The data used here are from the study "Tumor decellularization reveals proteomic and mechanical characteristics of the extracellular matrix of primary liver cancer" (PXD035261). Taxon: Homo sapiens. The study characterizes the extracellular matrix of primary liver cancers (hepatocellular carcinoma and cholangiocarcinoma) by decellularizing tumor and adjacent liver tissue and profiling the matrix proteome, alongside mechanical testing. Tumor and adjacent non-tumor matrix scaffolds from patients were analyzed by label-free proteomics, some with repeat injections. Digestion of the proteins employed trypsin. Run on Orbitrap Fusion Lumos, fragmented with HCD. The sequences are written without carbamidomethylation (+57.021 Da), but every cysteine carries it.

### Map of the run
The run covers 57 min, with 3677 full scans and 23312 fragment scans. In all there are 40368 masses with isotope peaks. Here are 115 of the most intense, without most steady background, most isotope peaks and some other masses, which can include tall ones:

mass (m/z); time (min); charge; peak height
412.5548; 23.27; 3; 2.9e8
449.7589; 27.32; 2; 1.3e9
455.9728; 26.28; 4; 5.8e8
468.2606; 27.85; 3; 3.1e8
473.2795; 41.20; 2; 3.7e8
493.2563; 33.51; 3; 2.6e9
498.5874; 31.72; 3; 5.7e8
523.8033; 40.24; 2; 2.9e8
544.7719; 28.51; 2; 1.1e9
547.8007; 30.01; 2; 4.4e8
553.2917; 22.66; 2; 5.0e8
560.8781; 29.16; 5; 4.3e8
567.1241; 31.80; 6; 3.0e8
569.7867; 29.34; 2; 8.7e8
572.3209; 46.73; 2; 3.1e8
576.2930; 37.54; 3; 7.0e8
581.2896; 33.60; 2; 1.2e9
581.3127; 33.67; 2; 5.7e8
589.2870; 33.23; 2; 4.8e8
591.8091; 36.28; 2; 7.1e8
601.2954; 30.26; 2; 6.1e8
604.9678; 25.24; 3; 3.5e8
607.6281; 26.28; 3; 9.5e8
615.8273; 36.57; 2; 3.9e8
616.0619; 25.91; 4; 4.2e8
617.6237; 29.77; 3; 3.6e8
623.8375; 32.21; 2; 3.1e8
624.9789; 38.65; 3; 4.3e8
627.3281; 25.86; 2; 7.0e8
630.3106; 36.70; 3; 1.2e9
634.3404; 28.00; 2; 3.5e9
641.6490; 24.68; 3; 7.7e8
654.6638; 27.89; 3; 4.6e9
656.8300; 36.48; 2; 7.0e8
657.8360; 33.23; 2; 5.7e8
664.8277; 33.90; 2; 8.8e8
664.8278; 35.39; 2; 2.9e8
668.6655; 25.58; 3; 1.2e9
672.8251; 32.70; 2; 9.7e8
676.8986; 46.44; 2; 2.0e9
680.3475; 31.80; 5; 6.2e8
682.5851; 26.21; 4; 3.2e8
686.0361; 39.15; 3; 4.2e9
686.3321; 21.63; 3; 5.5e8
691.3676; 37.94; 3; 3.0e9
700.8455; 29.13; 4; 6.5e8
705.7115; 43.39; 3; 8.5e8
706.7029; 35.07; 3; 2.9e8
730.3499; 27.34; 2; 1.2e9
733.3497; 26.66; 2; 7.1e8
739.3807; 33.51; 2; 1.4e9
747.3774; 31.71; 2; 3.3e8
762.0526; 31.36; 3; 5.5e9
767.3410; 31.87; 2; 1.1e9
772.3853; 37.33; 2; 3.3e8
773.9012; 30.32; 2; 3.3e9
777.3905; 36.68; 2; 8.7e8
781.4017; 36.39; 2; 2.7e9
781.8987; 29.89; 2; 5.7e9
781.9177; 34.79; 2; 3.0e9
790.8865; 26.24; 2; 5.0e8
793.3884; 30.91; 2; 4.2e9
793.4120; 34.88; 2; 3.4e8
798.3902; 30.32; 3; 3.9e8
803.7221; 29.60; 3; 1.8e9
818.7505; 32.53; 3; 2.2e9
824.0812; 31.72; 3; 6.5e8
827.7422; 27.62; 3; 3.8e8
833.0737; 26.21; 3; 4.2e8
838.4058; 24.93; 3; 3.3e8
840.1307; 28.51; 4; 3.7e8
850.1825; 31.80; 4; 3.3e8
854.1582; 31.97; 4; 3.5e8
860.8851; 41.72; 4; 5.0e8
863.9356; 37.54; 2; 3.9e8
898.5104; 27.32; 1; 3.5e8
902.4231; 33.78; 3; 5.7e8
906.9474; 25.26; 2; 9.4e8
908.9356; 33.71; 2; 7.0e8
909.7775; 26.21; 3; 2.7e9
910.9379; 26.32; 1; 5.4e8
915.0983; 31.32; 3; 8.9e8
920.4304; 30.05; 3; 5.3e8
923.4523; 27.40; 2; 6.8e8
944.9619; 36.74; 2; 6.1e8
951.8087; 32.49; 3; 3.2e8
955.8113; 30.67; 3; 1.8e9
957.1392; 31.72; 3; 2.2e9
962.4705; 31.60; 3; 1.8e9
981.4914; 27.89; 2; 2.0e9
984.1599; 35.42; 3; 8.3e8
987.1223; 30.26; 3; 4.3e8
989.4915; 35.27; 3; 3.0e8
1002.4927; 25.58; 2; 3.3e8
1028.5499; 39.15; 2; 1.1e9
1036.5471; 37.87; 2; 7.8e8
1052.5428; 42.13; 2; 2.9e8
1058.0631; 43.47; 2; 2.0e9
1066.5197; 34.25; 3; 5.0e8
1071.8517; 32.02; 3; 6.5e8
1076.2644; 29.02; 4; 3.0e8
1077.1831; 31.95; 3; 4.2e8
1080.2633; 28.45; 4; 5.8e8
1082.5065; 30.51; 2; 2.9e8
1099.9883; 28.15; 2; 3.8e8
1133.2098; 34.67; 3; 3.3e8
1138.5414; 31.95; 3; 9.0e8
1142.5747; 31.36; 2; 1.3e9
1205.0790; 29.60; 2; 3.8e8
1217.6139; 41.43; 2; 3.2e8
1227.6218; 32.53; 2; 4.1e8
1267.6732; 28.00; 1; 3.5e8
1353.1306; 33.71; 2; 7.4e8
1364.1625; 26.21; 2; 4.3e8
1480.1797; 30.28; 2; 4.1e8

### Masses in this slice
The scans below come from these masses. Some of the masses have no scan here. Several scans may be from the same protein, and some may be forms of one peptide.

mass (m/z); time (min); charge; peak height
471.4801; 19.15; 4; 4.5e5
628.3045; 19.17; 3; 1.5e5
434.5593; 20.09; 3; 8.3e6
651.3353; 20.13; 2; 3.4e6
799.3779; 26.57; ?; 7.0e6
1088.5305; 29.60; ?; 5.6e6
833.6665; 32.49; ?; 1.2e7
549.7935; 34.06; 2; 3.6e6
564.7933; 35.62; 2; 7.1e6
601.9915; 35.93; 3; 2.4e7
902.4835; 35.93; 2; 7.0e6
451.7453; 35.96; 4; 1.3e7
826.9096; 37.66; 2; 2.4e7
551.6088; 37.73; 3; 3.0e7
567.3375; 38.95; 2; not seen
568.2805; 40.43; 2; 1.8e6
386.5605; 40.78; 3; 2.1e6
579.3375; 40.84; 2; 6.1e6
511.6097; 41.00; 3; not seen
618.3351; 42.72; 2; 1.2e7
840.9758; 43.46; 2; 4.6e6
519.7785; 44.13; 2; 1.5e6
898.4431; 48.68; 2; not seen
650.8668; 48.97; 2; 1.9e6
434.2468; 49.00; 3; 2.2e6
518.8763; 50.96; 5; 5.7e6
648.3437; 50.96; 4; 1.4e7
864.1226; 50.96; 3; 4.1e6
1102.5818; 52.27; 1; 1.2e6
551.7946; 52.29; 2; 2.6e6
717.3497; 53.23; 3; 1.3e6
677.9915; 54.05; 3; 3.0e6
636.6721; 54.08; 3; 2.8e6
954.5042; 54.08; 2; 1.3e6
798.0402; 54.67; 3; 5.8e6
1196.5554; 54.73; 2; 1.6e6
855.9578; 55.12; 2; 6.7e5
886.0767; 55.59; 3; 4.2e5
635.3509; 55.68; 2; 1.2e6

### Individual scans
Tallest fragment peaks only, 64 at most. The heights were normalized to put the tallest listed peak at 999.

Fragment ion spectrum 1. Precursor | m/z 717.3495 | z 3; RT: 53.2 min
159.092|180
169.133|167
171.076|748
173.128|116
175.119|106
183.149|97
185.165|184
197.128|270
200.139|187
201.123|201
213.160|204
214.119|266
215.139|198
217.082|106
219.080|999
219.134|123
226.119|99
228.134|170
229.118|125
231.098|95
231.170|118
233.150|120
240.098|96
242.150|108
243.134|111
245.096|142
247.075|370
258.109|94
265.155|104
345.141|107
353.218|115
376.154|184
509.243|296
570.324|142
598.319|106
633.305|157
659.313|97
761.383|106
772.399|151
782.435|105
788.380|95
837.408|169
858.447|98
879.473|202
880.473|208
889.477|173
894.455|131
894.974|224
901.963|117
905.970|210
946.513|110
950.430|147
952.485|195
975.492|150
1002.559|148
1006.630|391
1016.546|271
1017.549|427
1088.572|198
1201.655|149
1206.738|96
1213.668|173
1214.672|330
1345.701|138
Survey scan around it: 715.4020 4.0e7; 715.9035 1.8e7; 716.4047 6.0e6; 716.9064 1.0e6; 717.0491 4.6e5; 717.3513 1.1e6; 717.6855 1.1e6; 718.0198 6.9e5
Fragment matches: 231.170 [y2 +IV], 598.319 [y5 +HTE], 761.383 [y6 +Y], 889.477 [y7 +K], 1002.559 [y8 +L], 1345.701 [y11 +DDI], 858.447 [y14++ +EQL], 901.963 [y15++ +S], 952.485 [y16++ +T], 247.075 [b2 +DM], 213.160 [y2-H2O], 219.080 [a2], 345.141 [internal-SEQ]
Peptide: DMTSEQLDDILKYHTEIV
Estimated probability: 0.99
Lower-ranked matches: n/a
From: Sodium/potassium-transporting ATPase subunit alpha-1 (ATP1A1, P05023)

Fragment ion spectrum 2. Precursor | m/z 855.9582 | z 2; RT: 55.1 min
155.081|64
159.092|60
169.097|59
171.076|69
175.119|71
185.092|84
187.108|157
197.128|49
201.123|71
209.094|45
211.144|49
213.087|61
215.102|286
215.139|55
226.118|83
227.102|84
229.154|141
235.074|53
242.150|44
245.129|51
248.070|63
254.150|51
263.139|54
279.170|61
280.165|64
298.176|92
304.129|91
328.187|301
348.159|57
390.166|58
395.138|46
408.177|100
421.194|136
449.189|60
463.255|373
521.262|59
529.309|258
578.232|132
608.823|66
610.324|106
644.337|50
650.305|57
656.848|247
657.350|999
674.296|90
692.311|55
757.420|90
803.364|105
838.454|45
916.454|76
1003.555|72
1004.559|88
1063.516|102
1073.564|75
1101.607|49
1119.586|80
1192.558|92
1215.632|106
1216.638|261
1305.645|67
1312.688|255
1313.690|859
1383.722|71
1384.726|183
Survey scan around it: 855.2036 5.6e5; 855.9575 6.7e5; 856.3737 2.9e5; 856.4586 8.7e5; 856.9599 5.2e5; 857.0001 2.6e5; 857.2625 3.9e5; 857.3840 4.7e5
Fragment matches: 175.119 [y1 +R], 529.309 [y5], 644.337 [y6 +D], 757.420 [y7 +L], 1003.555 [y9 +FV], 1215.632 [y11 +PD], 1312.688 [y12 +P], 656.848 [y12++], 1383.722 [y13 +A], 215.102 [b2 +DV], 328.187 [b3 +I], 187.108 [a2], 280.165 [internal-SPI-H2O], 298.176 [internal-SPI], 1004.559 [y9 isotope]
Peptide: DVIAPPDFVLDSPIGR
Estimated probability: 0.99
Lower-ranked matches: n/a
From: Peroxisomal acyl-coenzyme A oxidase 3 (ACOX3, O15254)

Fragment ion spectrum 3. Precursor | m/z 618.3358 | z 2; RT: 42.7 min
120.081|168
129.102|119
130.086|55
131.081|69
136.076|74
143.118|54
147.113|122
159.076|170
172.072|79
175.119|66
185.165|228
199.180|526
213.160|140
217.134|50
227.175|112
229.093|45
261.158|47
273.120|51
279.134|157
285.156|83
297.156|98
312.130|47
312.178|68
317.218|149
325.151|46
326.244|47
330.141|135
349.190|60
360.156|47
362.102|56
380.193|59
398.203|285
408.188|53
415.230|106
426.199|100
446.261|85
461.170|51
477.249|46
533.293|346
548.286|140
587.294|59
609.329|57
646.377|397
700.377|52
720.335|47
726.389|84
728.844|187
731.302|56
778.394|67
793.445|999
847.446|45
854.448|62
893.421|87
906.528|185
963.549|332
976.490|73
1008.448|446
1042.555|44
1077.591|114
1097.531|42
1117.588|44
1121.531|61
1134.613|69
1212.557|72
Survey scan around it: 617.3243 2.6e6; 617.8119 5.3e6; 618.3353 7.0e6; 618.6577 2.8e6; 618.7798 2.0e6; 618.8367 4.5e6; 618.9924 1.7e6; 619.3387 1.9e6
Fragment matches: 147.113 [y1 +K], 317.218 [y3 +GL], 446.261 [y4 +E], 533.293 [y5 +S], 646.377 [y6 +L], 793.445 [y7 +F], 906.528 [y8 +L], 963.549 [y9 +G], 1077.591 [y10 +N], 1134.613 [y11 +G], 159.076 [b2 +TG], 273.120 [b3 +N], 330.141 [b4 +G], 129.102 [y1-H2O], 130.086 [y1-NH3], 1117.588 [y11-NH3], 312.130 [b4-H2O], 426.199 [b5-NH3], 131.081 [a2], 609.329 [parent-H2O++], 172.072 [internal-GN], 229.093 [internal-GNG], 261.158 [internal-LF], 285.156 [internal-NGL], 120.081 [imm F]
Peptide: TGNGLFLSEGLK
Estimated probability: 0.99
Lower-ranked matches: n/a
From: Alpha-1-antitrypsin (SERPINA1, P01009)

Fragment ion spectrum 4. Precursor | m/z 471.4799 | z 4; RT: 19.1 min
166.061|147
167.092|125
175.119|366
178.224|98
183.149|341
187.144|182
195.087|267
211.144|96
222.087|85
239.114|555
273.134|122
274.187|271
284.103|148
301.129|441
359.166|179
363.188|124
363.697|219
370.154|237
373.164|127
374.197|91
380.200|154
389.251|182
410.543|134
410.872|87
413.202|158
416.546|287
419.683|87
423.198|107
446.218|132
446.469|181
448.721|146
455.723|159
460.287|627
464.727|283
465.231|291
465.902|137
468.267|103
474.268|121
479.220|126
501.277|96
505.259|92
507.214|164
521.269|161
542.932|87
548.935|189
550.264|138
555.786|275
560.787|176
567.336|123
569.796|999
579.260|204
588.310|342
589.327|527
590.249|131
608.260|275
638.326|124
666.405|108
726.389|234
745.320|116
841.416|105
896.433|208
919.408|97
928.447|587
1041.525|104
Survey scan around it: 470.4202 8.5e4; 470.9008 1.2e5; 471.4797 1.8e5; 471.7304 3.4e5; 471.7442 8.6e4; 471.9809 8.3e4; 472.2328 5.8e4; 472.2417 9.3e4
Fragment matches: 175.119 [y1 +R], 389.251 [y3 +TL], 460.287 [y4 +A], 589.327 [y5 +E], 726.389 [y6 +H], 363.697 [y6++], 841.416 [y7 +D], 928.447 [y8 +S], 464.727 [y8++], 1041.525 [y9 +I], 521.269 [y9++], 569.796 [y10++ +P], 380.200 [y10+++], 638.326 [y11++ +H], 505.259 [y13+++ +TH], 548.935 [y14+++ +M], 446.218 [y15++++ +H], 239.114 [b2 +TH], 370.154 [b3 +M], 608.260 [b5 +TH], 745.320 [b6 +H], 373.164 [b6++], 579.260 [b10++], 455.723 [y8-H2O++], 560.787 [y10-H2O++], 590.249 [b5-H2O], 183.149 [internal-PI-CO], 211.144 [internal-PI], 413.202 [internal-PISD], 507.214 [internal-HMTH], 550.264 [internal-PISDH], 446.469 [y15++++ isotope], 465.231 [y8++ isotope]
Peptide: THMTHHPISDHEATLR
Estimated probability: 0.99
Lower-ranked matches: n/a
From: HLA class I histocompatibility antigen, A alpha chain (HLA-A, P04439) (or a close relative)

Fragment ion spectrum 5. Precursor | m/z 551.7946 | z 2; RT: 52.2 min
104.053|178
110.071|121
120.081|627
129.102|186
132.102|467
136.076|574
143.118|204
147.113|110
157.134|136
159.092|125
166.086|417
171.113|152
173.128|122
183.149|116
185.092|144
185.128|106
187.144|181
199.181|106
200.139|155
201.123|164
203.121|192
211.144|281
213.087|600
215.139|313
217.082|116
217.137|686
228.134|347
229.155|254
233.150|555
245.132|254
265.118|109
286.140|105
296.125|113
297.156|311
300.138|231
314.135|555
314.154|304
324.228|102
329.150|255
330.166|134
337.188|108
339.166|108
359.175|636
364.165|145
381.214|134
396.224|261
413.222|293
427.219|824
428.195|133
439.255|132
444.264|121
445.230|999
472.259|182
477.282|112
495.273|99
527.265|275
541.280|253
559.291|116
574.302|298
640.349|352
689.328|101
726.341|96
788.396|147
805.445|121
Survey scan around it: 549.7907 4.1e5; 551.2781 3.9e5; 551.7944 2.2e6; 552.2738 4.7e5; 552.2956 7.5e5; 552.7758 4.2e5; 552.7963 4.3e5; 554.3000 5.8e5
Fragment matches: 132.102 [y1 +I], 233.150 [y2 +T], 445.230 [y4 +PD], 245.132 [b2 +MI], 359.175 [b3 +N], 472.259 [b4 +L], 559.291 [b5 +S], 215.139 [y2-H2O], 330.166 [y3-H2O], 427.219 [y4-H2O], 541.280 [b5-H2O], 640.349 [b6-H2O], 217.137 [a2], 444.264 [a4], 296.125 [internal-PDT-H2O], 314.135 [internal-PDT], 104.053 [imm M]
Peptide: MINLSVPDTI
Estimated probability: 0.99
Lower-ranked matches: n/a
From: Plastin-2 (LCP1, P13796) (or a close relative)

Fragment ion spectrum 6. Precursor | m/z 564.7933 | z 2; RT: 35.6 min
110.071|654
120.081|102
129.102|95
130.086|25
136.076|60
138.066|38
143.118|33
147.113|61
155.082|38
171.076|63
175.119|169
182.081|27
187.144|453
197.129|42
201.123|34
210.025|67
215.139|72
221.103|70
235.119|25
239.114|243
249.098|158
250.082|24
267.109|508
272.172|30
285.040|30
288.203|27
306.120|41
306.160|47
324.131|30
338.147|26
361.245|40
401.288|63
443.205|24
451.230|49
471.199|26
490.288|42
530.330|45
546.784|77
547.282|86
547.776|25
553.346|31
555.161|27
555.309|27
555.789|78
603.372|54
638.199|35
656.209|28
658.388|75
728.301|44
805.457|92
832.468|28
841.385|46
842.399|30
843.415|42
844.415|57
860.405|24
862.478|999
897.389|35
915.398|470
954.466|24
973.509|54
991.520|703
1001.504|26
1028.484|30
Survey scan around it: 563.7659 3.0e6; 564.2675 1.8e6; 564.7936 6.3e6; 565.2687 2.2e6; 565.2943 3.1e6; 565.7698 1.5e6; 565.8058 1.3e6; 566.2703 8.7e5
Fragment matches: 175.119 [y1 +R], 288.203 [y2 +L], 401.288 [y3 +L], 530.330 [y4 +E], 658.388 [y5 +Q], 805.457 [y6 +F], 862.478 [y7 +G], 991.520 [y8 +E], 267.109 [b2 +HE], 324.131 [b3 +G], 471.199 [b4 +F], 728.301 [b6 +QE], 841.385 [b7 +L], 954.466 [b8 +L], 973.509 [y8-H2O], 249.098 [b2-H2O], 306.120 [b3-H2O], 239.114 [a2], 443.205 [a4], 555.789 [parent-H2O++], 110.071 [imm H], 120.081 [imm F]
Peptide: HEGFQELLR
Estimated probability: 0.99
Lower-ranked matches: n/a
From: Alpha-1-antitrypsin (SERPINA1, P01009)

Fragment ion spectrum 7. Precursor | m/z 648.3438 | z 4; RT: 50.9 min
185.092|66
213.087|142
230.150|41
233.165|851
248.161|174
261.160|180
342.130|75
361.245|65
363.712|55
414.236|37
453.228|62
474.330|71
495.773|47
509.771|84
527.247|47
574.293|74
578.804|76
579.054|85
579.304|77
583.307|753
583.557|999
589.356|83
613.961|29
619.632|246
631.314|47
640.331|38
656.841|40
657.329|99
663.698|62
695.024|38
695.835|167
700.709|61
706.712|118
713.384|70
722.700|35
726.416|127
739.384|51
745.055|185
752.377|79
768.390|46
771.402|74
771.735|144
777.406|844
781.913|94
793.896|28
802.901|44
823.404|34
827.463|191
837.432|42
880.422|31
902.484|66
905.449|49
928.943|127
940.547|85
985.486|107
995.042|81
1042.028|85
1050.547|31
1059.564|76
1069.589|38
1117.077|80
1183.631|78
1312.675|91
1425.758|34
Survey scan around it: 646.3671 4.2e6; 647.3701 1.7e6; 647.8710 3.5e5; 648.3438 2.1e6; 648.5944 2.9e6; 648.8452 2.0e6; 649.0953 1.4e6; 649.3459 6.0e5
Fragment matches: 248.161 [y2 +TK], 361.245 [y3 +I], 474.330 [y4 +I], 589.356 [y5 +D], 726.416 [y6 +H], 363.712 [y6++], 827.463 [y7 +T], 414.236 [y7++], 940.547 [y8 +L], 1069.589 [y9 +E], 1183.631 [y10 +N], 1312.675 [y11 +E], 656.841 [y11++], 1425.758 [y12 +L], 713.384 [y12++], 781.913 [y13++ +H], 902.484 [y15++ +LQ], 995.042 [y17++ +GK], 663.698 [y17+++], 1059.564 [y18++ +E], 706.712 [y18+++], 1117.077 [y19++ +D], 745.055 [y19+++], 777.406 [y20+++ +P], 261.160 [b2 +FL], 583.307 [b10++], 230.150 [y2-H2O], 837.432 [y14-NH3++], 752.377 [b13-H2O++], 233.165 [a2], 185.092 [internal-PD-CO], 213.087 [internal-PD], 342.130 [internal-PDE], 527.247 [internal-PDEGK], 640.331 [internal-PDEGKL]
Peptide: FLPDEGKLQHLENELTHDIITK
Estimated probability: 0.99
Lower-ranked matches: n/a
From: Alpha-1-antitrypsin (SERPINA1, P01009)

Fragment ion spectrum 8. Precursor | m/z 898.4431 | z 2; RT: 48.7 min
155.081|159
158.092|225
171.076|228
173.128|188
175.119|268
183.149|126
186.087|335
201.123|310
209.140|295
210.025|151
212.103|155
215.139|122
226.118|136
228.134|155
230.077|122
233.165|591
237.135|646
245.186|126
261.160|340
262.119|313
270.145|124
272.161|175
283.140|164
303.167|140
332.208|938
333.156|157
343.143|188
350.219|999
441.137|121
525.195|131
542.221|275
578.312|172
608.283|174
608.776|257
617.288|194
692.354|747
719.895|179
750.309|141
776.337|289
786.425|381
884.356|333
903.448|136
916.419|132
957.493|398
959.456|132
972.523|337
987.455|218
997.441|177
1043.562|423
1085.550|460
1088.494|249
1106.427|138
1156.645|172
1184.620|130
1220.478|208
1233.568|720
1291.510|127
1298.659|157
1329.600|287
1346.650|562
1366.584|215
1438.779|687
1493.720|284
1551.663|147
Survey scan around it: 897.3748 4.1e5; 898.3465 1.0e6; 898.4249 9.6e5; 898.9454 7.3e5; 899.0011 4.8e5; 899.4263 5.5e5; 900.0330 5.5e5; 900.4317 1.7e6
Fragment matches: 303.167 [y3 +NAV], 237.135 [b2 +HV], 350.219 [b3 +I], 578.312 [b5 +PM], 692.354 [b6 +N], 903.448 [b8 +PN], 1233.568 [b11 +TND], 617.288 [b11++], 1346.650 [b12 +L], 1493.720 [b13 +F], 332.208 [b3-H2O], 608.283 [b11-H2O++], 608.776 [b11-NH3++], 209.140 [a2], 333.156 [internal-FNA], 343.143 [internal-PMN], 542.221 [internal-PNTND]
Peptide: HVIPMNPNTNDLFNAV
Estimated probability: 0.99
Lower-ranked matches: n/a
From: Plastin-2 (LCP1, P13796)

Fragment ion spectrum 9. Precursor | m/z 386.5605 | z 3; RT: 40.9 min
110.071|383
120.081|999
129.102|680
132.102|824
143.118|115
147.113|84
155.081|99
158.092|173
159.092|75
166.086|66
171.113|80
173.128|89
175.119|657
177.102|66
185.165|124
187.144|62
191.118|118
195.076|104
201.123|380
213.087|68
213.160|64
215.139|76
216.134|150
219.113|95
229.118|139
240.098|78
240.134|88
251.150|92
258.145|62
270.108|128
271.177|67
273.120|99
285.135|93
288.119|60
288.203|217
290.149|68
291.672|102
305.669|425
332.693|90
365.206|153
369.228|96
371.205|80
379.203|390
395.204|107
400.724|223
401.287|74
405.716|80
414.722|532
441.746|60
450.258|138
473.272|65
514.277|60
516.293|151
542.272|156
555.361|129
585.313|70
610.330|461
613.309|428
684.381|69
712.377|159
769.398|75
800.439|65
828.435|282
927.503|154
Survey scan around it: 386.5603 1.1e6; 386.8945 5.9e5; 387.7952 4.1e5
Fragment matches: 132.102 [y1 +I], 216.134 [b2 +SK], 473.272 [b5 +GTV], 610.330 [b6 +H], 305.669 [b6++], 379.203 [b7++ +F], 828.435 [b8 +A], 414.722 [b8++], 927.503 [b9 +V], 213.160 [y2-H2O], 405.716 [b8-H2O++], 800.439 [a8], 143.118 [internal-AV-CO], 171.113 [internal-AV], 173.128 [internal-TV-CO], 191.118 [internal-FA-CO], 201.123 [internal-TV], 219.113 [internal-FA], 240.134 [internal-GTV-H2O], 258.145 [internal-GTV], 285.135 [internal-HF], 395.204 [internal-GTVH], 110.071 [imm H], 120.081 [imm F]
Peptide: SKGTVHFAVVI
Estimated probability: 0.99
Lower-ranked matches: n/a
From: Collagen alpha-2(VI) chain (COL6A2, P12110)

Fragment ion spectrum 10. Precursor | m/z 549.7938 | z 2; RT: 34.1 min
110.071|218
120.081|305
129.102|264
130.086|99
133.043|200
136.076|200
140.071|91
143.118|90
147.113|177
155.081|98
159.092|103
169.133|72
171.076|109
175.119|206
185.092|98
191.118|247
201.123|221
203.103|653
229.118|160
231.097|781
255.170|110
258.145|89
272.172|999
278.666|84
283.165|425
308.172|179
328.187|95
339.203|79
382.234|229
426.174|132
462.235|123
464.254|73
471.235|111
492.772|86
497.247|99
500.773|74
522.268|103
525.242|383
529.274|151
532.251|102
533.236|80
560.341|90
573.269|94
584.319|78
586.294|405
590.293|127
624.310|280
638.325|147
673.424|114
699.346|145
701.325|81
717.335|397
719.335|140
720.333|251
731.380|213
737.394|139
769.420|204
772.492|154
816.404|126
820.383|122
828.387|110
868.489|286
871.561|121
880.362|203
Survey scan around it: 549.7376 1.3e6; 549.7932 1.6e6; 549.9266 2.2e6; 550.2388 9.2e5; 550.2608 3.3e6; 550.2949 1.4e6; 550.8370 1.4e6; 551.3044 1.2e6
Fragment matches: 769.420 [y7], 868.489 [y8 +V], 231.097 [b2 +TE], 203.103 [a2], 110.071 [imm H]
Peptide: TEVSSNHVLI
Estimated probability: 0.30
Lower-ranked matches: something else, probability 0.70
From: Alpha-2-macroglobulin (A2M, P01023), if the peptide is right

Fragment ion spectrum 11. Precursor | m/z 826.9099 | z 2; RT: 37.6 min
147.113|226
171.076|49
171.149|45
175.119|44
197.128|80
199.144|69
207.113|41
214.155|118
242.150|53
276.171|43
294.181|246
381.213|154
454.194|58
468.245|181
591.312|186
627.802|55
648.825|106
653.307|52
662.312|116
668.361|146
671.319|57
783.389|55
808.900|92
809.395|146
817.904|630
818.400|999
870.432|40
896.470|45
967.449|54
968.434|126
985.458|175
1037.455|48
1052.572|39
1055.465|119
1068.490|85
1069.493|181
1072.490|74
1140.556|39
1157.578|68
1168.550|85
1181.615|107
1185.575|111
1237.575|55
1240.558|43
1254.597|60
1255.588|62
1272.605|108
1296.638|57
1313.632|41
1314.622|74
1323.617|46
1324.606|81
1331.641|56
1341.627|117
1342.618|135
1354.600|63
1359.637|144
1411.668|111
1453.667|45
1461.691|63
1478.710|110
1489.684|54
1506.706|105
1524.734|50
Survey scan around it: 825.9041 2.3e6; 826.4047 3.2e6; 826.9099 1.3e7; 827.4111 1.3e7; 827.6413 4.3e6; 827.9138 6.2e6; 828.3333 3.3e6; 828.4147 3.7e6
Fragment matches: 147.113 [y1 +K], 294.181 [y2 +F], 381.213 [y3 +S], 468.245 [y4 +S], 668.361 [y6 +SL], 783.389 [y7 +D], 896.470 [y8 +I], 1052.572 [y9 +R], 1181.615 [y10 +E], 591.312 [y10++], 1296.638 [y11 +D], 648.825 [y11++], 1411.668 [y12 +D], 242.150 [b2 +QL], 870.432 [b7], 985.458 [b8 +D], 1072.490 [b9 +S], 1185.575 [b10 +L], 1272.605 [b11 +S], 1359.637 [b12 +S], 1506.706 [b13 +F], 276.171 [y2-H2O], 454.194 [b4-H2O], 967.449 [b8-H2O], 968.434 [b8-NH3], 1055.465 [b9-NH3], 1168.550 [b10-NH3], 1254.597 [b11-H2O], 1255.588 [b11-NH3], 627.802 [b11-H2O++], 1341.627 [b12-H2O], 1342.618 [b12-NH3], 671.319 [b12-H2O++], 1489.684 [b13-NH3], 214.155 [a2], 1157.578 [a10], 1331.641 [a12], 1478.710 [a13], 817.904 [parent-H2O++], 818.400 [parent-NH3++]
Peptide: QLDDERIDSLSSFK
Estimated probability: 0.99
Lower-ranked matches: n/a
From: Collagen alpha-2(VI) chain (COL6A2, P12110)

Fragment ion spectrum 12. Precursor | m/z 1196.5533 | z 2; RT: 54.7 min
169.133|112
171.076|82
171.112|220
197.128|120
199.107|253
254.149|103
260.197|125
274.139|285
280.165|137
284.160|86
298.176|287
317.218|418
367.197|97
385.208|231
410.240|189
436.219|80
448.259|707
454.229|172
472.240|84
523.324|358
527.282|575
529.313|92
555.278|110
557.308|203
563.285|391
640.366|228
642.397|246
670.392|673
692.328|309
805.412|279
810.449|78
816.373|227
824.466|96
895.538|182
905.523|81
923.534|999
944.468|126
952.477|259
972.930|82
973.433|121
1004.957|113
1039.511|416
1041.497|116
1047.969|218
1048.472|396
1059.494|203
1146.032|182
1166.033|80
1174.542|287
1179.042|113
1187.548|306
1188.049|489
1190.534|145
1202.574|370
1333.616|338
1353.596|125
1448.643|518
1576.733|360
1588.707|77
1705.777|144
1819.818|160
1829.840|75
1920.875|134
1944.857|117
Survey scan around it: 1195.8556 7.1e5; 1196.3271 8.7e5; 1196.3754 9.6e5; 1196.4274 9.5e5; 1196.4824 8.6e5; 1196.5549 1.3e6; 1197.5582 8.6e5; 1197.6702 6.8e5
Fragment matches: 260.197 [y2 +LK], 317.218 [y3 +G], 448.259 [y4 +M], 563.285 [y5 +D], 692.328 [y6 +E], 805.412 [y7 +L], 952.477 [y8 +F], 1039.511 [y9 +S], 1202.574 [y10 +Y], 1333.616 [y11 +M], 1448.643 [y12 +D], 1576.733 [y13 +K], 1705.777 [y14 +E], 1819.818 [y15 +N], 1920.875 [y16 +T], 1047.969 [y18++ +SS], 1146.032 [y20++ +PV], 199.107 [b2 +TP], 298.176 [b3 +V], 385.208 [b4 +S], 472.240 [b5 +S], 816.373 [b8 +TNE], 944.468 [b9 +K], 1059.494 [b10 +D], 1190.534 [b11 +M], 1353.596 [b12 +Y], 1944.857 [b17], 972.930 [b17++], 280.165 [b3-H2O], 367.197 [b4-H2O], 454.229 [b5-H2O], 555.278 [b6-H2O], 171.112 [a2], 1187.548 [parent-H2O++], 1188.049 [parent-NH3++], 169.133 [internal-PV-CO], 197.128 [internal-PV], 274.139 [internal-VSS], 284.160 [internal-PVS], 973.433 [b17++ isotope], 1048.472 [y18++ isotope]
Peptide: TPVSSTNEKDMYSFLEDMGLK
Estimated probability: 0.99
Lower-ranked matches: n/a
From: Alpha-2-macroglobulin (A2M, P01023)

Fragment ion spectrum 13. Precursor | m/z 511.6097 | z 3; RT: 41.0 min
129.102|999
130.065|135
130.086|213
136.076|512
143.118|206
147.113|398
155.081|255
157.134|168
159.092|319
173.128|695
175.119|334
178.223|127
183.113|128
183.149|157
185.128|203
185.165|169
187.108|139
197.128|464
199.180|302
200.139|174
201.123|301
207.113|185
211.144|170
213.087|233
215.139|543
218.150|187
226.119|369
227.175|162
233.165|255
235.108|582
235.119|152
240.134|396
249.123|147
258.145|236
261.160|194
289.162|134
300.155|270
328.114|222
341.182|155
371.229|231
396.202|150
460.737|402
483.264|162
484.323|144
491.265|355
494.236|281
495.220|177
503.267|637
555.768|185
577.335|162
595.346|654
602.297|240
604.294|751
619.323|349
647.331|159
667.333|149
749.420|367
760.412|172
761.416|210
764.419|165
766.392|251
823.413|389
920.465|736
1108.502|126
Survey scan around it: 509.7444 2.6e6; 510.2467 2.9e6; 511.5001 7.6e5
Fragment matches: 147.113 [y1 +K], 218.150 [y2 +A], 491.265 [y4 +CL], 619.323 [y5 +Q], 766.392 [y6 +F], 823.413 [y7 +G], 920.465 [y8 +P], 460.737 [y8++], 129.102 [y1-H2O], 130.086 [y1-NH3], 200.139 [y2-H2O], 201.123 [y2-NH3], 602.297 [y5-NH3], 595.346 [b5-H2O], 749.420 [b7-H2O], 215.139 [a2], 371.229 [internal-LEK]
Peptide: ELEKIPGFQCLAK
Estimated probability: 0.99
Lower-ranked matches: n/a
From: Serine hydrolase RBBP9 (RBBP9, O75884)

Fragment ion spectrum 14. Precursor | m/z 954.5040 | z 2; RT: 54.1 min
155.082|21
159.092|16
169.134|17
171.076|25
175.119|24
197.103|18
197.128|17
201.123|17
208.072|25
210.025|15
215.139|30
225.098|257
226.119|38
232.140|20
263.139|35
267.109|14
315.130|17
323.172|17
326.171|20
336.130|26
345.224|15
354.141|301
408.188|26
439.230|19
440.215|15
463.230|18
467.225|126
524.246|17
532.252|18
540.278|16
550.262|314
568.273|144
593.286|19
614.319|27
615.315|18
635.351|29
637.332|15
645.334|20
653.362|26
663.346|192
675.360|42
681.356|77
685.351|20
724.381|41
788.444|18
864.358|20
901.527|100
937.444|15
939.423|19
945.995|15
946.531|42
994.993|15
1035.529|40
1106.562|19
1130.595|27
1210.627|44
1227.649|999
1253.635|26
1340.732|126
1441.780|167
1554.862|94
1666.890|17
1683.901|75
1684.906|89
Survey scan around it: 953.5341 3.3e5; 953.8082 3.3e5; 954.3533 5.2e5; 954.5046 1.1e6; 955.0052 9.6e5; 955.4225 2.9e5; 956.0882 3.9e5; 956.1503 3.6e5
Fragment matches: 175.119 [y1 +R], 232.140 [y2 +G], 345.224 [y3 +I], 675.360 [y6 +GCI], 788.444 [y7 +I], 901.527 [y8 +L], 1130.595 [y10 +ND], 1227.649 [y11 +P], 1340.732 [y12 +I], 1441.780 [y13 +T], 1554.862 [y14 +L], 1683.901 [y15 +E], 225.098 [b2 +SH], 354.141 [b3 +E], 467.225 [b4 +L], 568.273 [b5 +T], 681.356 [b6 +I], 1210.627 [y11-NH3], 1666.890 [y15-NH3], 336.130 [b3-H2O], 550.262 [b5-H2O], 663.346 [b6-H2O], 197.103 [a2], 439.230 [a4], 540.278 [a5], 653.362 [a6], 945.995 [parent-NH3++], 197.128 [internal-LT-H2O], 215.139 [internal-LT], 267.109 [internal-HE], 440.215 [internal-IPND], 1684.906 [y15 isotope]
Peptide: SHELTIPNDLIGCIIGR
Estimated probability: 0.99
Lower-ranked matches: n/a
From: Poly(rC)-binding protein 2 (PCBP2, Q15366)

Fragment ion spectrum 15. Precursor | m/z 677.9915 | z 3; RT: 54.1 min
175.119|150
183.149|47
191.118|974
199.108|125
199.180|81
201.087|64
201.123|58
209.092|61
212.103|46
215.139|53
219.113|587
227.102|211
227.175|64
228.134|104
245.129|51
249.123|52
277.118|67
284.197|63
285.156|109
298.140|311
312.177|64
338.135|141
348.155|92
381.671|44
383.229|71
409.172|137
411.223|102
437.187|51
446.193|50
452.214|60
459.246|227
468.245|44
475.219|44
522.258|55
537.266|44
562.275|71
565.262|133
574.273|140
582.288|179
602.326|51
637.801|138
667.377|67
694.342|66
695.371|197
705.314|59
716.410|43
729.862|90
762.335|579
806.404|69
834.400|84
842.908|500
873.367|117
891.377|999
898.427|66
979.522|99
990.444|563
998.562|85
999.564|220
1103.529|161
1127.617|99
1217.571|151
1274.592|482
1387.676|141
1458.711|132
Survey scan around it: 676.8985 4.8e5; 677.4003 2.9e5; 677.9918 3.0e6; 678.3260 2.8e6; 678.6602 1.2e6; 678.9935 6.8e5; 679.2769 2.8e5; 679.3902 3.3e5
Fragment matches: 175.119 [y1 +R], 312.177 [y2 +H], 459.246 [y3 +F], 574.273 [y4 +D], 705.314 [y5 +M], 762.335 [y6 +G], 381.671 [y6++], 891.377 [y7 +E], 446.193 [y7++], 990.444 [y8 +V], 1103.529 [y9 +L], 1217.571 [y10 +N], 1274.592 [y11 +G], 637.801 [y11++], 1387.676 [y12 +L], 694.342 [y12++], 729.862 [y13++ +A], 842.908 [y15++ +PE], 562.275 [y15+++], 219.113 [b2 +AF], 348.155 [b3 +E], 873.367 [y7-H2O], 437.187 [y7-H2O++], 834.400 [y15-NH3++], 898.427 [y16-H2O++], 191.118 [a2], 199.108 [internal-EP-CO], 201.087 [internal-EA], 209.092 [internal-EP-H2O], 227.102 [internal-EP], 228.134 [internal-NL], 249.123 [internal-FE-CO], 277.118 [internal-FE], 285.156 [internal-LGN], 298.140 [internal-PEA], 411.223 [internal-PEAL], 468.245 [internal-PEALG], 582.288 [internal-PEALGN]
Peptide: AFEPEALGNLVEGMDFHR
Estimated probability: 0.99
Lower-ranked matches: n/a
From: Calcium/calmodulin-dependent protein kinase type II subunit delta (CAMK2D, Q13557)

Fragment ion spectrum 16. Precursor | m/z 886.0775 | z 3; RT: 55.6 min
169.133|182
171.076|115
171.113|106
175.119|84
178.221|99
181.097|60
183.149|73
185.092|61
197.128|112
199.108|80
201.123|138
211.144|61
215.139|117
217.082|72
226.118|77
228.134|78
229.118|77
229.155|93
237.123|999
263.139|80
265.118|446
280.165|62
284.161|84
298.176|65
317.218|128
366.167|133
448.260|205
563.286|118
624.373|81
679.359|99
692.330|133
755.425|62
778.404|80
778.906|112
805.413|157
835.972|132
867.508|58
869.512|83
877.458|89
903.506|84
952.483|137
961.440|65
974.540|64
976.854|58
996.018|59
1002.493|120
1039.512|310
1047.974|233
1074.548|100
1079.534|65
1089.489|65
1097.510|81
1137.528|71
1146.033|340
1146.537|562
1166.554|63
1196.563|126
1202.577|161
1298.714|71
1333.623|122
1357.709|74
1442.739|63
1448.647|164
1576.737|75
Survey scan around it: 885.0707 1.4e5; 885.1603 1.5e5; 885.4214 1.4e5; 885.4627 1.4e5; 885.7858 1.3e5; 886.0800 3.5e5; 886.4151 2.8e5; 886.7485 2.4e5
Against scan 12, the neutral mass is about 264.12 Da heavier. Recurring here: that scan's y8, y9, y10, y11, y12, y13, y18++ and y20++.
Fragment matches: 317.218 [y3 +GLK], 448.260 [y4 +M], 563.286 [y5 +D], 692.330 [y6 +E], 805.413 [y7 +L], 952.483 [y8 +F], 1039.512 [y9 +S], 1202.577 [y10 +Y], 1333.623 [y11 +M], 1448.647 [y12 +D], 1576.737 [y13 +K], 1047.974 [y18++], 1097.510 [y19++ +V], 1146.033 [y20++ +P], 1196.563 [y21++ +T], 265.118 [b2 +TY], 366.167 [b3 +T], 1137.528 [y20-NH3++], 237.123 [a2], 169.133 [internal-PV-CO], 171.113 [internal-GL], 181.097 [internal-TP-H2O], 197.128 [internal-PV], 199.108 [internal-TP], 280.165 [internal-TPV-H2O], 284.161 [internal-PVS], 298.176 [internal-TPV], 1146.537 [y20++ isotope]
Peptide: TYTPVSSTNEKDMYSFLEDMGLK
Estimated probability: 0.99
Lower-ranked matches: n/a
From: Alpha-2-macroglobulin (A2M, P01023)

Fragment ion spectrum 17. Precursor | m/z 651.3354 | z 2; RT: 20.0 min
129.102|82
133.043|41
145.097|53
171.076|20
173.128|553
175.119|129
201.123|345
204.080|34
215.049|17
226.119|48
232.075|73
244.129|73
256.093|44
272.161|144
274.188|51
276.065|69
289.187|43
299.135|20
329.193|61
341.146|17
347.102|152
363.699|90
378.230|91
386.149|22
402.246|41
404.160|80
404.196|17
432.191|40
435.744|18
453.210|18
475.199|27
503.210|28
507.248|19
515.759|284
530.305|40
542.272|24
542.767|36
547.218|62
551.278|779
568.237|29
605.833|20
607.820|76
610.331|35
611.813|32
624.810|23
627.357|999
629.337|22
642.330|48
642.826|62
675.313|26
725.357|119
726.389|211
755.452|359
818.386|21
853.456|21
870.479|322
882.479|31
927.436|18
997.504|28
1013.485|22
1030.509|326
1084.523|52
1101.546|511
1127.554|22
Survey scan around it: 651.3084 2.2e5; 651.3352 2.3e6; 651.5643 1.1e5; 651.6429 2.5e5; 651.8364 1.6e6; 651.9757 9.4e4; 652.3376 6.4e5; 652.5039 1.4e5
Fragment matches: 175.119 [y1 +R], 274.188 [y2 +V], 402.246 [y3 +Q], 530.305 [y4 +Q], 627.357 [y5 +P], 755.452 [y6 +K], 378.230 [y6++], 870.479 [y7 +D], 435.744 [y7++], 1030.509 [y8 +C], 515.759 [y8++], 1101.546 [y9 +A], 551.278 [y9++], 607.820 [y10++ +I], 201.123 [b2 +SI], 272.161 [b3 +A], 432.191 [b4 +C], 547.218 [b5 +D], 675.313 [b6 +K], 1127.554 [b10], 610.331 [y5-NH3], 853.456 [y7-NH3], 1013.485 [y8-NH3], 507.248 [y8-NH3++], 1084.523 [y9-NH3], 542.272 [y9-H2O++], 542.767 [y9-NH3++], 173.128 [a2], 404.196 [a4], 642.330 [parent-H2O++], 642.826 [parent-NH3++], 204.080 [internal-AC-CO], 226.119 [internal-PQ], 232.075 [internal-AC], 244.129 [internal-DK], 276.065 [internal-CD], 347.102 [internal-ACD], 404.160 [internal-CDK], 475.199 [internal-ACDK], 133.043 [imm C(cam)]
Peptide: SIACDKPQQVR
Estimated probability: 0.99
Lower-ranked matches: n/a
From: Collagen alpha-2(VI) chain (COL6A2, P12110)

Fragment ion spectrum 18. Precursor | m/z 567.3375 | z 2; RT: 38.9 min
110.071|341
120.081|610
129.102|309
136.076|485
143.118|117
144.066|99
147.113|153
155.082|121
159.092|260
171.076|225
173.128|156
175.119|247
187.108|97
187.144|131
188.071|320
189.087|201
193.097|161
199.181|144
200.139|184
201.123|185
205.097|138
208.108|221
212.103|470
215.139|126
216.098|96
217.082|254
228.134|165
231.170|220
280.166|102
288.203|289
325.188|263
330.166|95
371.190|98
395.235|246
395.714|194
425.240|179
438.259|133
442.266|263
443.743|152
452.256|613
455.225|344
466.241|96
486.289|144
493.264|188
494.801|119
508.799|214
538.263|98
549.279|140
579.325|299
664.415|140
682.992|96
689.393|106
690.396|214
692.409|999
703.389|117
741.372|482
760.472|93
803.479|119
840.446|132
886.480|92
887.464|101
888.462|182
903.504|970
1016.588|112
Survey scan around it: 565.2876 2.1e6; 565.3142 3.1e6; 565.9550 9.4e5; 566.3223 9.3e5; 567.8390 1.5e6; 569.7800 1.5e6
Fragment matches: 231.170 [y2 +LV], 442.266 [y4 +PN], 200.139 [b2 +KA], 466.241 [b4 +HE], 579.325 [b5 +I], 692.409 [b6 +L], 395.235 [b7++ +P], 903.504 [b8 +N], 452.256 [b8++], 1016.588 [b9 +L], 508.799 [b9++], 425.240 [y4-NH3], 886.480 [b8-NH3], 443.743 [b8-NH3++], 664.415 [a6], 325.188 [internal-LPN], 110.071 [imm H]
Peptide: KAHEILPNLV
Estimated probability: 0.99
Lower-ranked matches: n/a
From: T-complex protein 1 subunit theta (CCT8, P50990)

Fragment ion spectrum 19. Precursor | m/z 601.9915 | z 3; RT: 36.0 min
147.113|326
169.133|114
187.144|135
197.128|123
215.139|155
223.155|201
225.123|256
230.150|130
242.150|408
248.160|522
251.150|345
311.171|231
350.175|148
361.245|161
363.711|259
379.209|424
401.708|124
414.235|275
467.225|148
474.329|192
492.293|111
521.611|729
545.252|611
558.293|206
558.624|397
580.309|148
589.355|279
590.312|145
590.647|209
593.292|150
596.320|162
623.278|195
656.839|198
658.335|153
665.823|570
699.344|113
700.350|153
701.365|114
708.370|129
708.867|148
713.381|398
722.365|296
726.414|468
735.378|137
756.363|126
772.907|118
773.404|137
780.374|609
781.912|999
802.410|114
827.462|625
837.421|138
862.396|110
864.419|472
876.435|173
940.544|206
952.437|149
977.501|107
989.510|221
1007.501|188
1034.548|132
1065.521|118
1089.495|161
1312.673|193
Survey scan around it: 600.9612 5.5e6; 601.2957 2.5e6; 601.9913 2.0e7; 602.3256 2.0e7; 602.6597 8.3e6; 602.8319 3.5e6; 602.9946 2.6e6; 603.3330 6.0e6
Against scan 7, the neutral mass is about 786.39 Da lighter. Recurring here: scan 7's y6++, y7, y7++, y8, y11, y11++, y12++ and y13++.
Fragment matches: 147.113 [y1 +K], 248.160 [y2 +T], 361.245 [y3 +I], 474.329 [y4 +I], 589.355 [y5 +D], 726.414 [y6 +H], 363.711 [y6++], 827.462 [y7 +T], 414.235 [y7++], 940.544 [y8 +L], 1312.673 [y11 +ENE], 656.839 [y11++], 713.381 [y12++ +L], 781.912 [y13++ +H], 521.611 [y13+++], 242.150 [b2 +LQ], 379.209 [b3 +H], 492.293 [b4 +L], 311.171 [b5++ +E], 735.378 [b6 +N], 864.419 [b7 +E], 977.501 [b8 +L], 665.823 [b11++ +THD], 722.365 [b12++ +I], 230.150 [y2-H2O], 772.907 [y13-H2O++], 773.404 [y13-NH3++], 837.421 [y14-NH3++], 225.123 [b2-NH3], 596.320 [parent-NH3+++], 187.144 [internal-LT-CO], 197.128 [internal-LT-H2O], 215.139 [internal-LT], 223.155 [internal-HL-CO], 251.150 [internal-HL], 467.225 [internal-LTHD]
Peptide: LQHLENELTHDIITK
Estimated probability: 0.99
Lower-ranked matches: n/a
From: Alpha-1-antitrypsin (SERPINA1, P01009)

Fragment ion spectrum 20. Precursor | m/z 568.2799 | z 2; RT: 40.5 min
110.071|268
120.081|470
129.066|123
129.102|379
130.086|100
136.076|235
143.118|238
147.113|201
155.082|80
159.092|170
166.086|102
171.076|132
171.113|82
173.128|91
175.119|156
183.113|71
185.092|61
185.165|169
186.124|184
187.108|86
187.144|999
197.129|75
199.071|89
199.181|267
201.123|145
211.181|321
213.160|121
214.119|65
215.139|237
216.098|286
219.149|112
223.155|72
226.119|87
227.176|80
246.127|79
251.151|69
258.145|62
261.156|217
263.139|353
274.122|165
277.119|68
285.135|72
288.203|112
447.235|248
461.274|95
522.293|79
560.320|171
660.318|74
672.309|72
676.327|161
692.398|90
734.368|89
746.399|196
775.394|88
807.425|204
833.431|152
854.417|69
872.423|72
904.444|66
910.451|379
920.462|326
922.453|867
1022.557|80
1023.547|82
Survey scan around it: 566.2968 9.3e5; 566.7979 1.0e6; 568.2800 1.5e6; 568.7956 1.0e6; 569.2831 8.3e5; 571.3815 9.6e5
Fragment matches: 147.113 [y1 +K], 261.156 [y2 +N], 447.235 [y3 +W], 560.320 [y4 +L], 746.399 [y5 +W], 833.431 [y6 +S], 920.462 [y7 +S], 216.098 [b2 +TN], 129.102 [y1-H2O], 130.086 [y1-NH3], 199.071 [b2-NH3], 159.092 [imm W]
Peptide: TNSSWLWNK
Estimated probability: 0.99
Lower-ranked matches: n/a
From: Cytosol aminopeptidase (LAP3, P28838)

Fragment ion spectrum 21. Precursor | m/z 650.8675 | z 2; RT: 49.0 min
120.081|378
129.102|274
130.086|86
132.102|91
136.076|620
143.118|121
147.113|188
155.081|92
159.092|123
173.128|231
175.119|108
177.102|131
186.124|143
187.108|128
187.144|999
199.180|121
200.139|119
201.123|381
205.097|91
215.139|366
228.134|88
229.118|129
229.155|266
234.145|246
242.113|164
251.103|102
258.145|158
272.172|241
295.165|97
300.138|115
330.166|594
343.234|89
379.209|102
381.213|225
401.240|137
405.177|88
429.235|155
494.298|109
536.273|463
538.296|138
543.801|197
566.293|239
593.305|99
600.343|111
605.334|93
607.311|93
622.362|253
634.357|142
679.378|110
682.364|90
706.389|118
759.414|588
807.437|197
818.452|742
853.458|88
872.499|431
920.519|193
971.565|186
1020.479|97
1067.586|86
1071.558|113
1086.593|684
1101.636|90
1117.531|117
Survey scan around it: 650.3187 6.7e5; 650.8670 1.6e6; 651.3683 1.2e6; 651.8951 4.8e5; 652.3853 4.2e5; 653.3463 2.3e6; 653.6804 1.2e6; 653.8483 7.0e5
Fragment matches: 147.113 [y1 +K], 234.145 [y2 +S], 381.213 [y3 +F], 494.298 [y4 +I], 759.414 [y6 +HQ], 872.499 [y7 +L], 971.565 [y8 +V], 1086.593 [y9 +D], 543.801 [y9++], 600.343 [y10++ +L], 215.139 [b2 +TL], 330.166 [b3 +D], 429.235 [b4 +V], 679.378 [b6 +LH], 807.437 [b7 +Q], 920.519 [b8 +I], 1067.586 [b9 +F], 129.102 [y1-H2O], 130.086 [y1-NH3], 605.334 [y5-NH3], 187.144 [a2], 401.240 [a4], 201.123 [internal-LD-CO], 229.118 [internal-LD], 379.209 [internal-LHQ], 120.081 [imm F]
Peptide: TLDVLHQIFSK
Estimated probability: 0.99
Lower-ranked matches: n/a
From: Polypyrimidine tract-binding protein 1 (PTBP1, P26599) (or a close relative)

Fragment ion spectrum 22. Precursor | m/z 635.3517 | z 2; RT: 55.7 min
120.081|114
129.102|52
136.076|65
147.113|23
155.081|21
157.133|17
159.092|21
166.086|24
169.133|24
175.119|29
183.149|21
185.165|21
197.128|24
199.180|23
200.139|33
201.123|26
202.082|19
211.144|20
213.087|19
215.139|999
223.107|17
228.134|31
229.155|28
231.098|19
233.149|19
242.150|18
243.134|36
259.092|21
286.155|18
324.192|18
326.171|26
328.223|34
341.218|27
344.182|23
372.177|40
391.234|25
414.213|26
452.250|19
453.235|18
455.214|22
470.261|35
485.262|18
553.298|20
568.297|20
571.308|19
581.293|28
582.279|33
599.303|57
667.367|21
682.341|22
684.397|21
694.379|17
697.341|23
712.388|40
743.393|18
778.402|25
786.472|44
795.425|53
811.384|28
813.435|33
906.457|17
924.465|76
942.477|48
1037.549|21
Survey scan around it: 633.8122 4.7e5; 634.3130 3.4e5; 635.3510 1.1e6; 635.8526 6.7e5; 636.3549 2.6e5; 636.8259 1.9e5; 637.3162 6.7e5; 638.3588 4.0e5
Fragment matches: 215.139 [y2 +PV], 328.223 [y3 +L], 228.134 [b2 +QV], 341.218 [b3 +L], 470.261 [b4 +E], 599.303 [b5 +E], 712.388 [b6 +L], 813.435 [b7 +T], 942.477 [b8 +E], 197.128 [y2-H2O], 324.192 [b3-NH3], 452.250 [b4-H2O], 453.235 [b4-NH3], 581.293 [b5-H2O], 582.279 [b5-NH3], 694.379 [b6-H2O], 795.425 [b7-H2O], 924.465 [b8-H2O], 1037.549 [b9-H2O], 200.139 [a2], 571.308 [a5], 684.397 [a6], 183.149 [internal-LP-CO], 211.144 [internal-LP], 213.087 [internal-TE-H2O], 231.098 [internal-TE], 243.134 [internal-LE], 259.092 [internal-EE], 326.171 [internal-ELT-H2O], 344.182 [internal-ELT], 372.177 [internal-LEE], 485.262 [internal-LEEL]
Peptide: QVLEELTELPV
Estimated probability: 0.99
Lower-ranked matches: n/a
From: Glutamine--fructose-6-phosphate aminotransferase [isomerizing] 1 (GFPT1, Q06210) (or a close relative)

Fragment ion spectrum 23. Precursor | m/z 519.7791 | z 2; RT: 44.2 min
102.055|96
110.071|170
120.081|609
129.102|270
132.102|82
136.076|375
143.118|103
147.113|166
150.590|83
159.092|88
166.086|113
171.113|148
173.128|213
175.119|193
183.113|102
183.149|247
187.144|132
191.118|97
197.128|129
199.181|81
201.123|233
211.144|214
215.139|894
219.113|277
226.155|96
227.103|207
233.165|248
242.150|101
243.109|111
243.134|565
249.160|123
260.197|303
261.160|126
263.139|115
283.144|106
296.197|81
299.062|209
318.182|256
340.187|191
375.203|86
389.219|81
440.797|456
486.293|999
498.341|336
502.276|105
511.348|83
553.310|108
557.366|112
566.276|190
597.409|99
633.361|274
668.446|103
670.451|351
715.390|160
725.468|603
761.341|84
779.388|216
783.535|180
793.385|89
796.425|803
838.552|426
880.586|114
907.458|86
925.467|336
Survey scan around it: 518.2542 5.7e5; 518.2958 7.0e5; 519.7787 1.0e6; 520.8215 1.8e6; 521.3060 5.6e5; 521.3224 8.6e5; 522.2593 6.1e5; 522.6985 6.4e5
Fragment matches: 147.113 [y1 +K], 260.197 [y2 +L], 486.293 [y4 +PE], 633.361 [y5 +F], 796.425 [y6 +Y], 925.467 [y7 +E], 243.134 [b2 +LE], 129.102 [y1-H2O], 907.458 [y7-H2O], 215.139 [a2], 340.187 [internal-PEL], 102.055 [imm E], 120.081 [imm F], 136.076 [imm Y]
Peptide: LEYFPELK
Estimated probability: 0.99
Lower-ranked matches: n/a
From: Aminopeptidase B (RNPEP, Q9H4A4)

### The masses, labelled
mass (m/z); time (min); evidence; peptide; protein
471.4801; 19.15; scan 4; THMTHHPISDHEATLR; HLA-A (or a close relative)
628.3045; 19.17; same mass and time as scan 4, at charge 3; THMTHHPISDHEATLR; HLA-A (or a close relative)
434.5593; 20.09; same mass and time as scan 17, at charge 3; SIACDKPQQVR; COL6A2
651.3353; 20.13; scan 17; SIACDKPQQVR; COL6A2
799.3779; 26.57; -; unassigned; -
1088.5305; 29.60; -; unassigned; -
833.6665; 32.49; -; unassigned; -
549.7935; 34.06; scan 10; TEVSSNHVLI (only a guess); A2M, if the peptide is right
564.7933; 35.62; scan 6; HEGFQELLR; SERPINA1
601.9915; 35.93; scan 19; LQHLENELTHDIITK; SERPINA1
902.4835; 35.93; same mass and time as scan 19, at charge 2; LQHLENELTHDIITK; SERPINA1
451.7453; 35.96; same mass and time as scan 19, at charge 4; LQHLENELTHDIITK; SERPINA1
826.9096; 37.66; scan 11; QLDDERIDSLSSFK; COL6A2
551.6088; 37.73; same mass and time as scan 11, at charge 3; QLDDERIDSLSSFK; COL6A2
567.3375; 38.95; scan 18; KAHEILPNLV; CCT8
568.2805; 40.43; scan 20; TNSSWLWNK; LAP3
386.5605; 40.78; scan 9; SKGTVHFAVVI; COL6A2
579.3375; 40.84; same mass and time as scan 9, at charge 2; SKGTVHFAVVI; COL6A2
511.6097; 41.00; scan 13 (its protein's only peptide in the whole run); ELEKIPGFQCLAK; RBBP9 (rests on one peptide)
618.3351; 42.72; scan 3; TGNGLFLSEGLK; SERPINA1
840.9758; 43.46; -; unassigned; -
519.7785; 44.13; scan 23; LEYFPELK; RNPEP
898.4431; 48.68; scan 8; HVIPMNPNTNDLFNAV; LCP1
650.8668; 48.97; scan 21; TLDVLHQIFSK; PTBP1 (or a close relative)
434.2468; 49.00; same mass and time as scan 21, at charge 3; TLDVLHQIFSK; PTBP1 (or a close relative)
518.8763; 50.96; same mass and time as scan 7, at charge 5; FLPDEGKLQHLENELTHDIITK; SERPINA1
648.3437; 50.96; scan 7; FLPDEGKLQHLENELTHDIITK; SERPINA1
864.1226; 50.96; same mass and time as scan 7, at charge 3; FLPDEGKLQHLENELTHDIITK; SERPINA1
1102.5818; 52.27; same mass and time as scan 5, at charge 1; MINLSVPDTI; LCP1 (or a close relative)
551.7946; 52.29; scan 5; MINLSVPDTI; LCP1 (or a close relative)
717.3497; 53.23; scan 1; DMTSEQLDDILKYHTEIV; ATP1A1
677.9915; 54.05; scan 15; AFEPEALGNLVEGMDFHR; CAMK2D
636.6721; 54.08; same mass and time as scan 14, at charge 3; SHELTIPNDLIGCIIGR; PCBP2
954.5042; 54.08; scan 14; SHELTIPNDLIGCIIGR; PCBP2
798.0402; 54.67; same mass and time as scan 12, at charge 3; TPVSSTNEKDMYSFLEDMGLK; A2M
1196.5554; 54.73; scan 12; TPVSSTNEKDMYSFLEDMGLK; A2M
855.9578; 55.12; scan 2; DVIAPPDFVLDSPIGR; ACOX3
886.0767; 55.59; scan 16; TYTPVSSTNEKDMYSFLEDMGLK; A2M
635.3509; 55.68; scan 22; QVLEELTELPV; GFPT1 (or a close relative)

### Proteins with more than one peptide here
- Scans 3, 6, 7 and 19: 4 peptides of Alpha-1-antitrypsin (SERPINA1, P01009). These scans cover residues 117-125, 138-149 and 277-298 of its 418 residues.
- Scans 5 and 8: 2 peptides of Plastin-2 (LCP1, P13796). These scans cover residues 142-157 and 166-175 of its 627 residues. 1 of the peptides could also come from a close relative.
- Scans 9, 11 and 17: 3 peptides of Collagen alpha-2(VI) chain (COL6A2, P12110). These scans cover residues 150-160, 675-688 and 774-784 of its 1019 residues.
- Scans 12 and 16: 2 peptides of Alpha-2-macroglobulin (A2M, P01023). These scans cover residues 654-676 of its 1474 residues. Scan 10 may belong here too.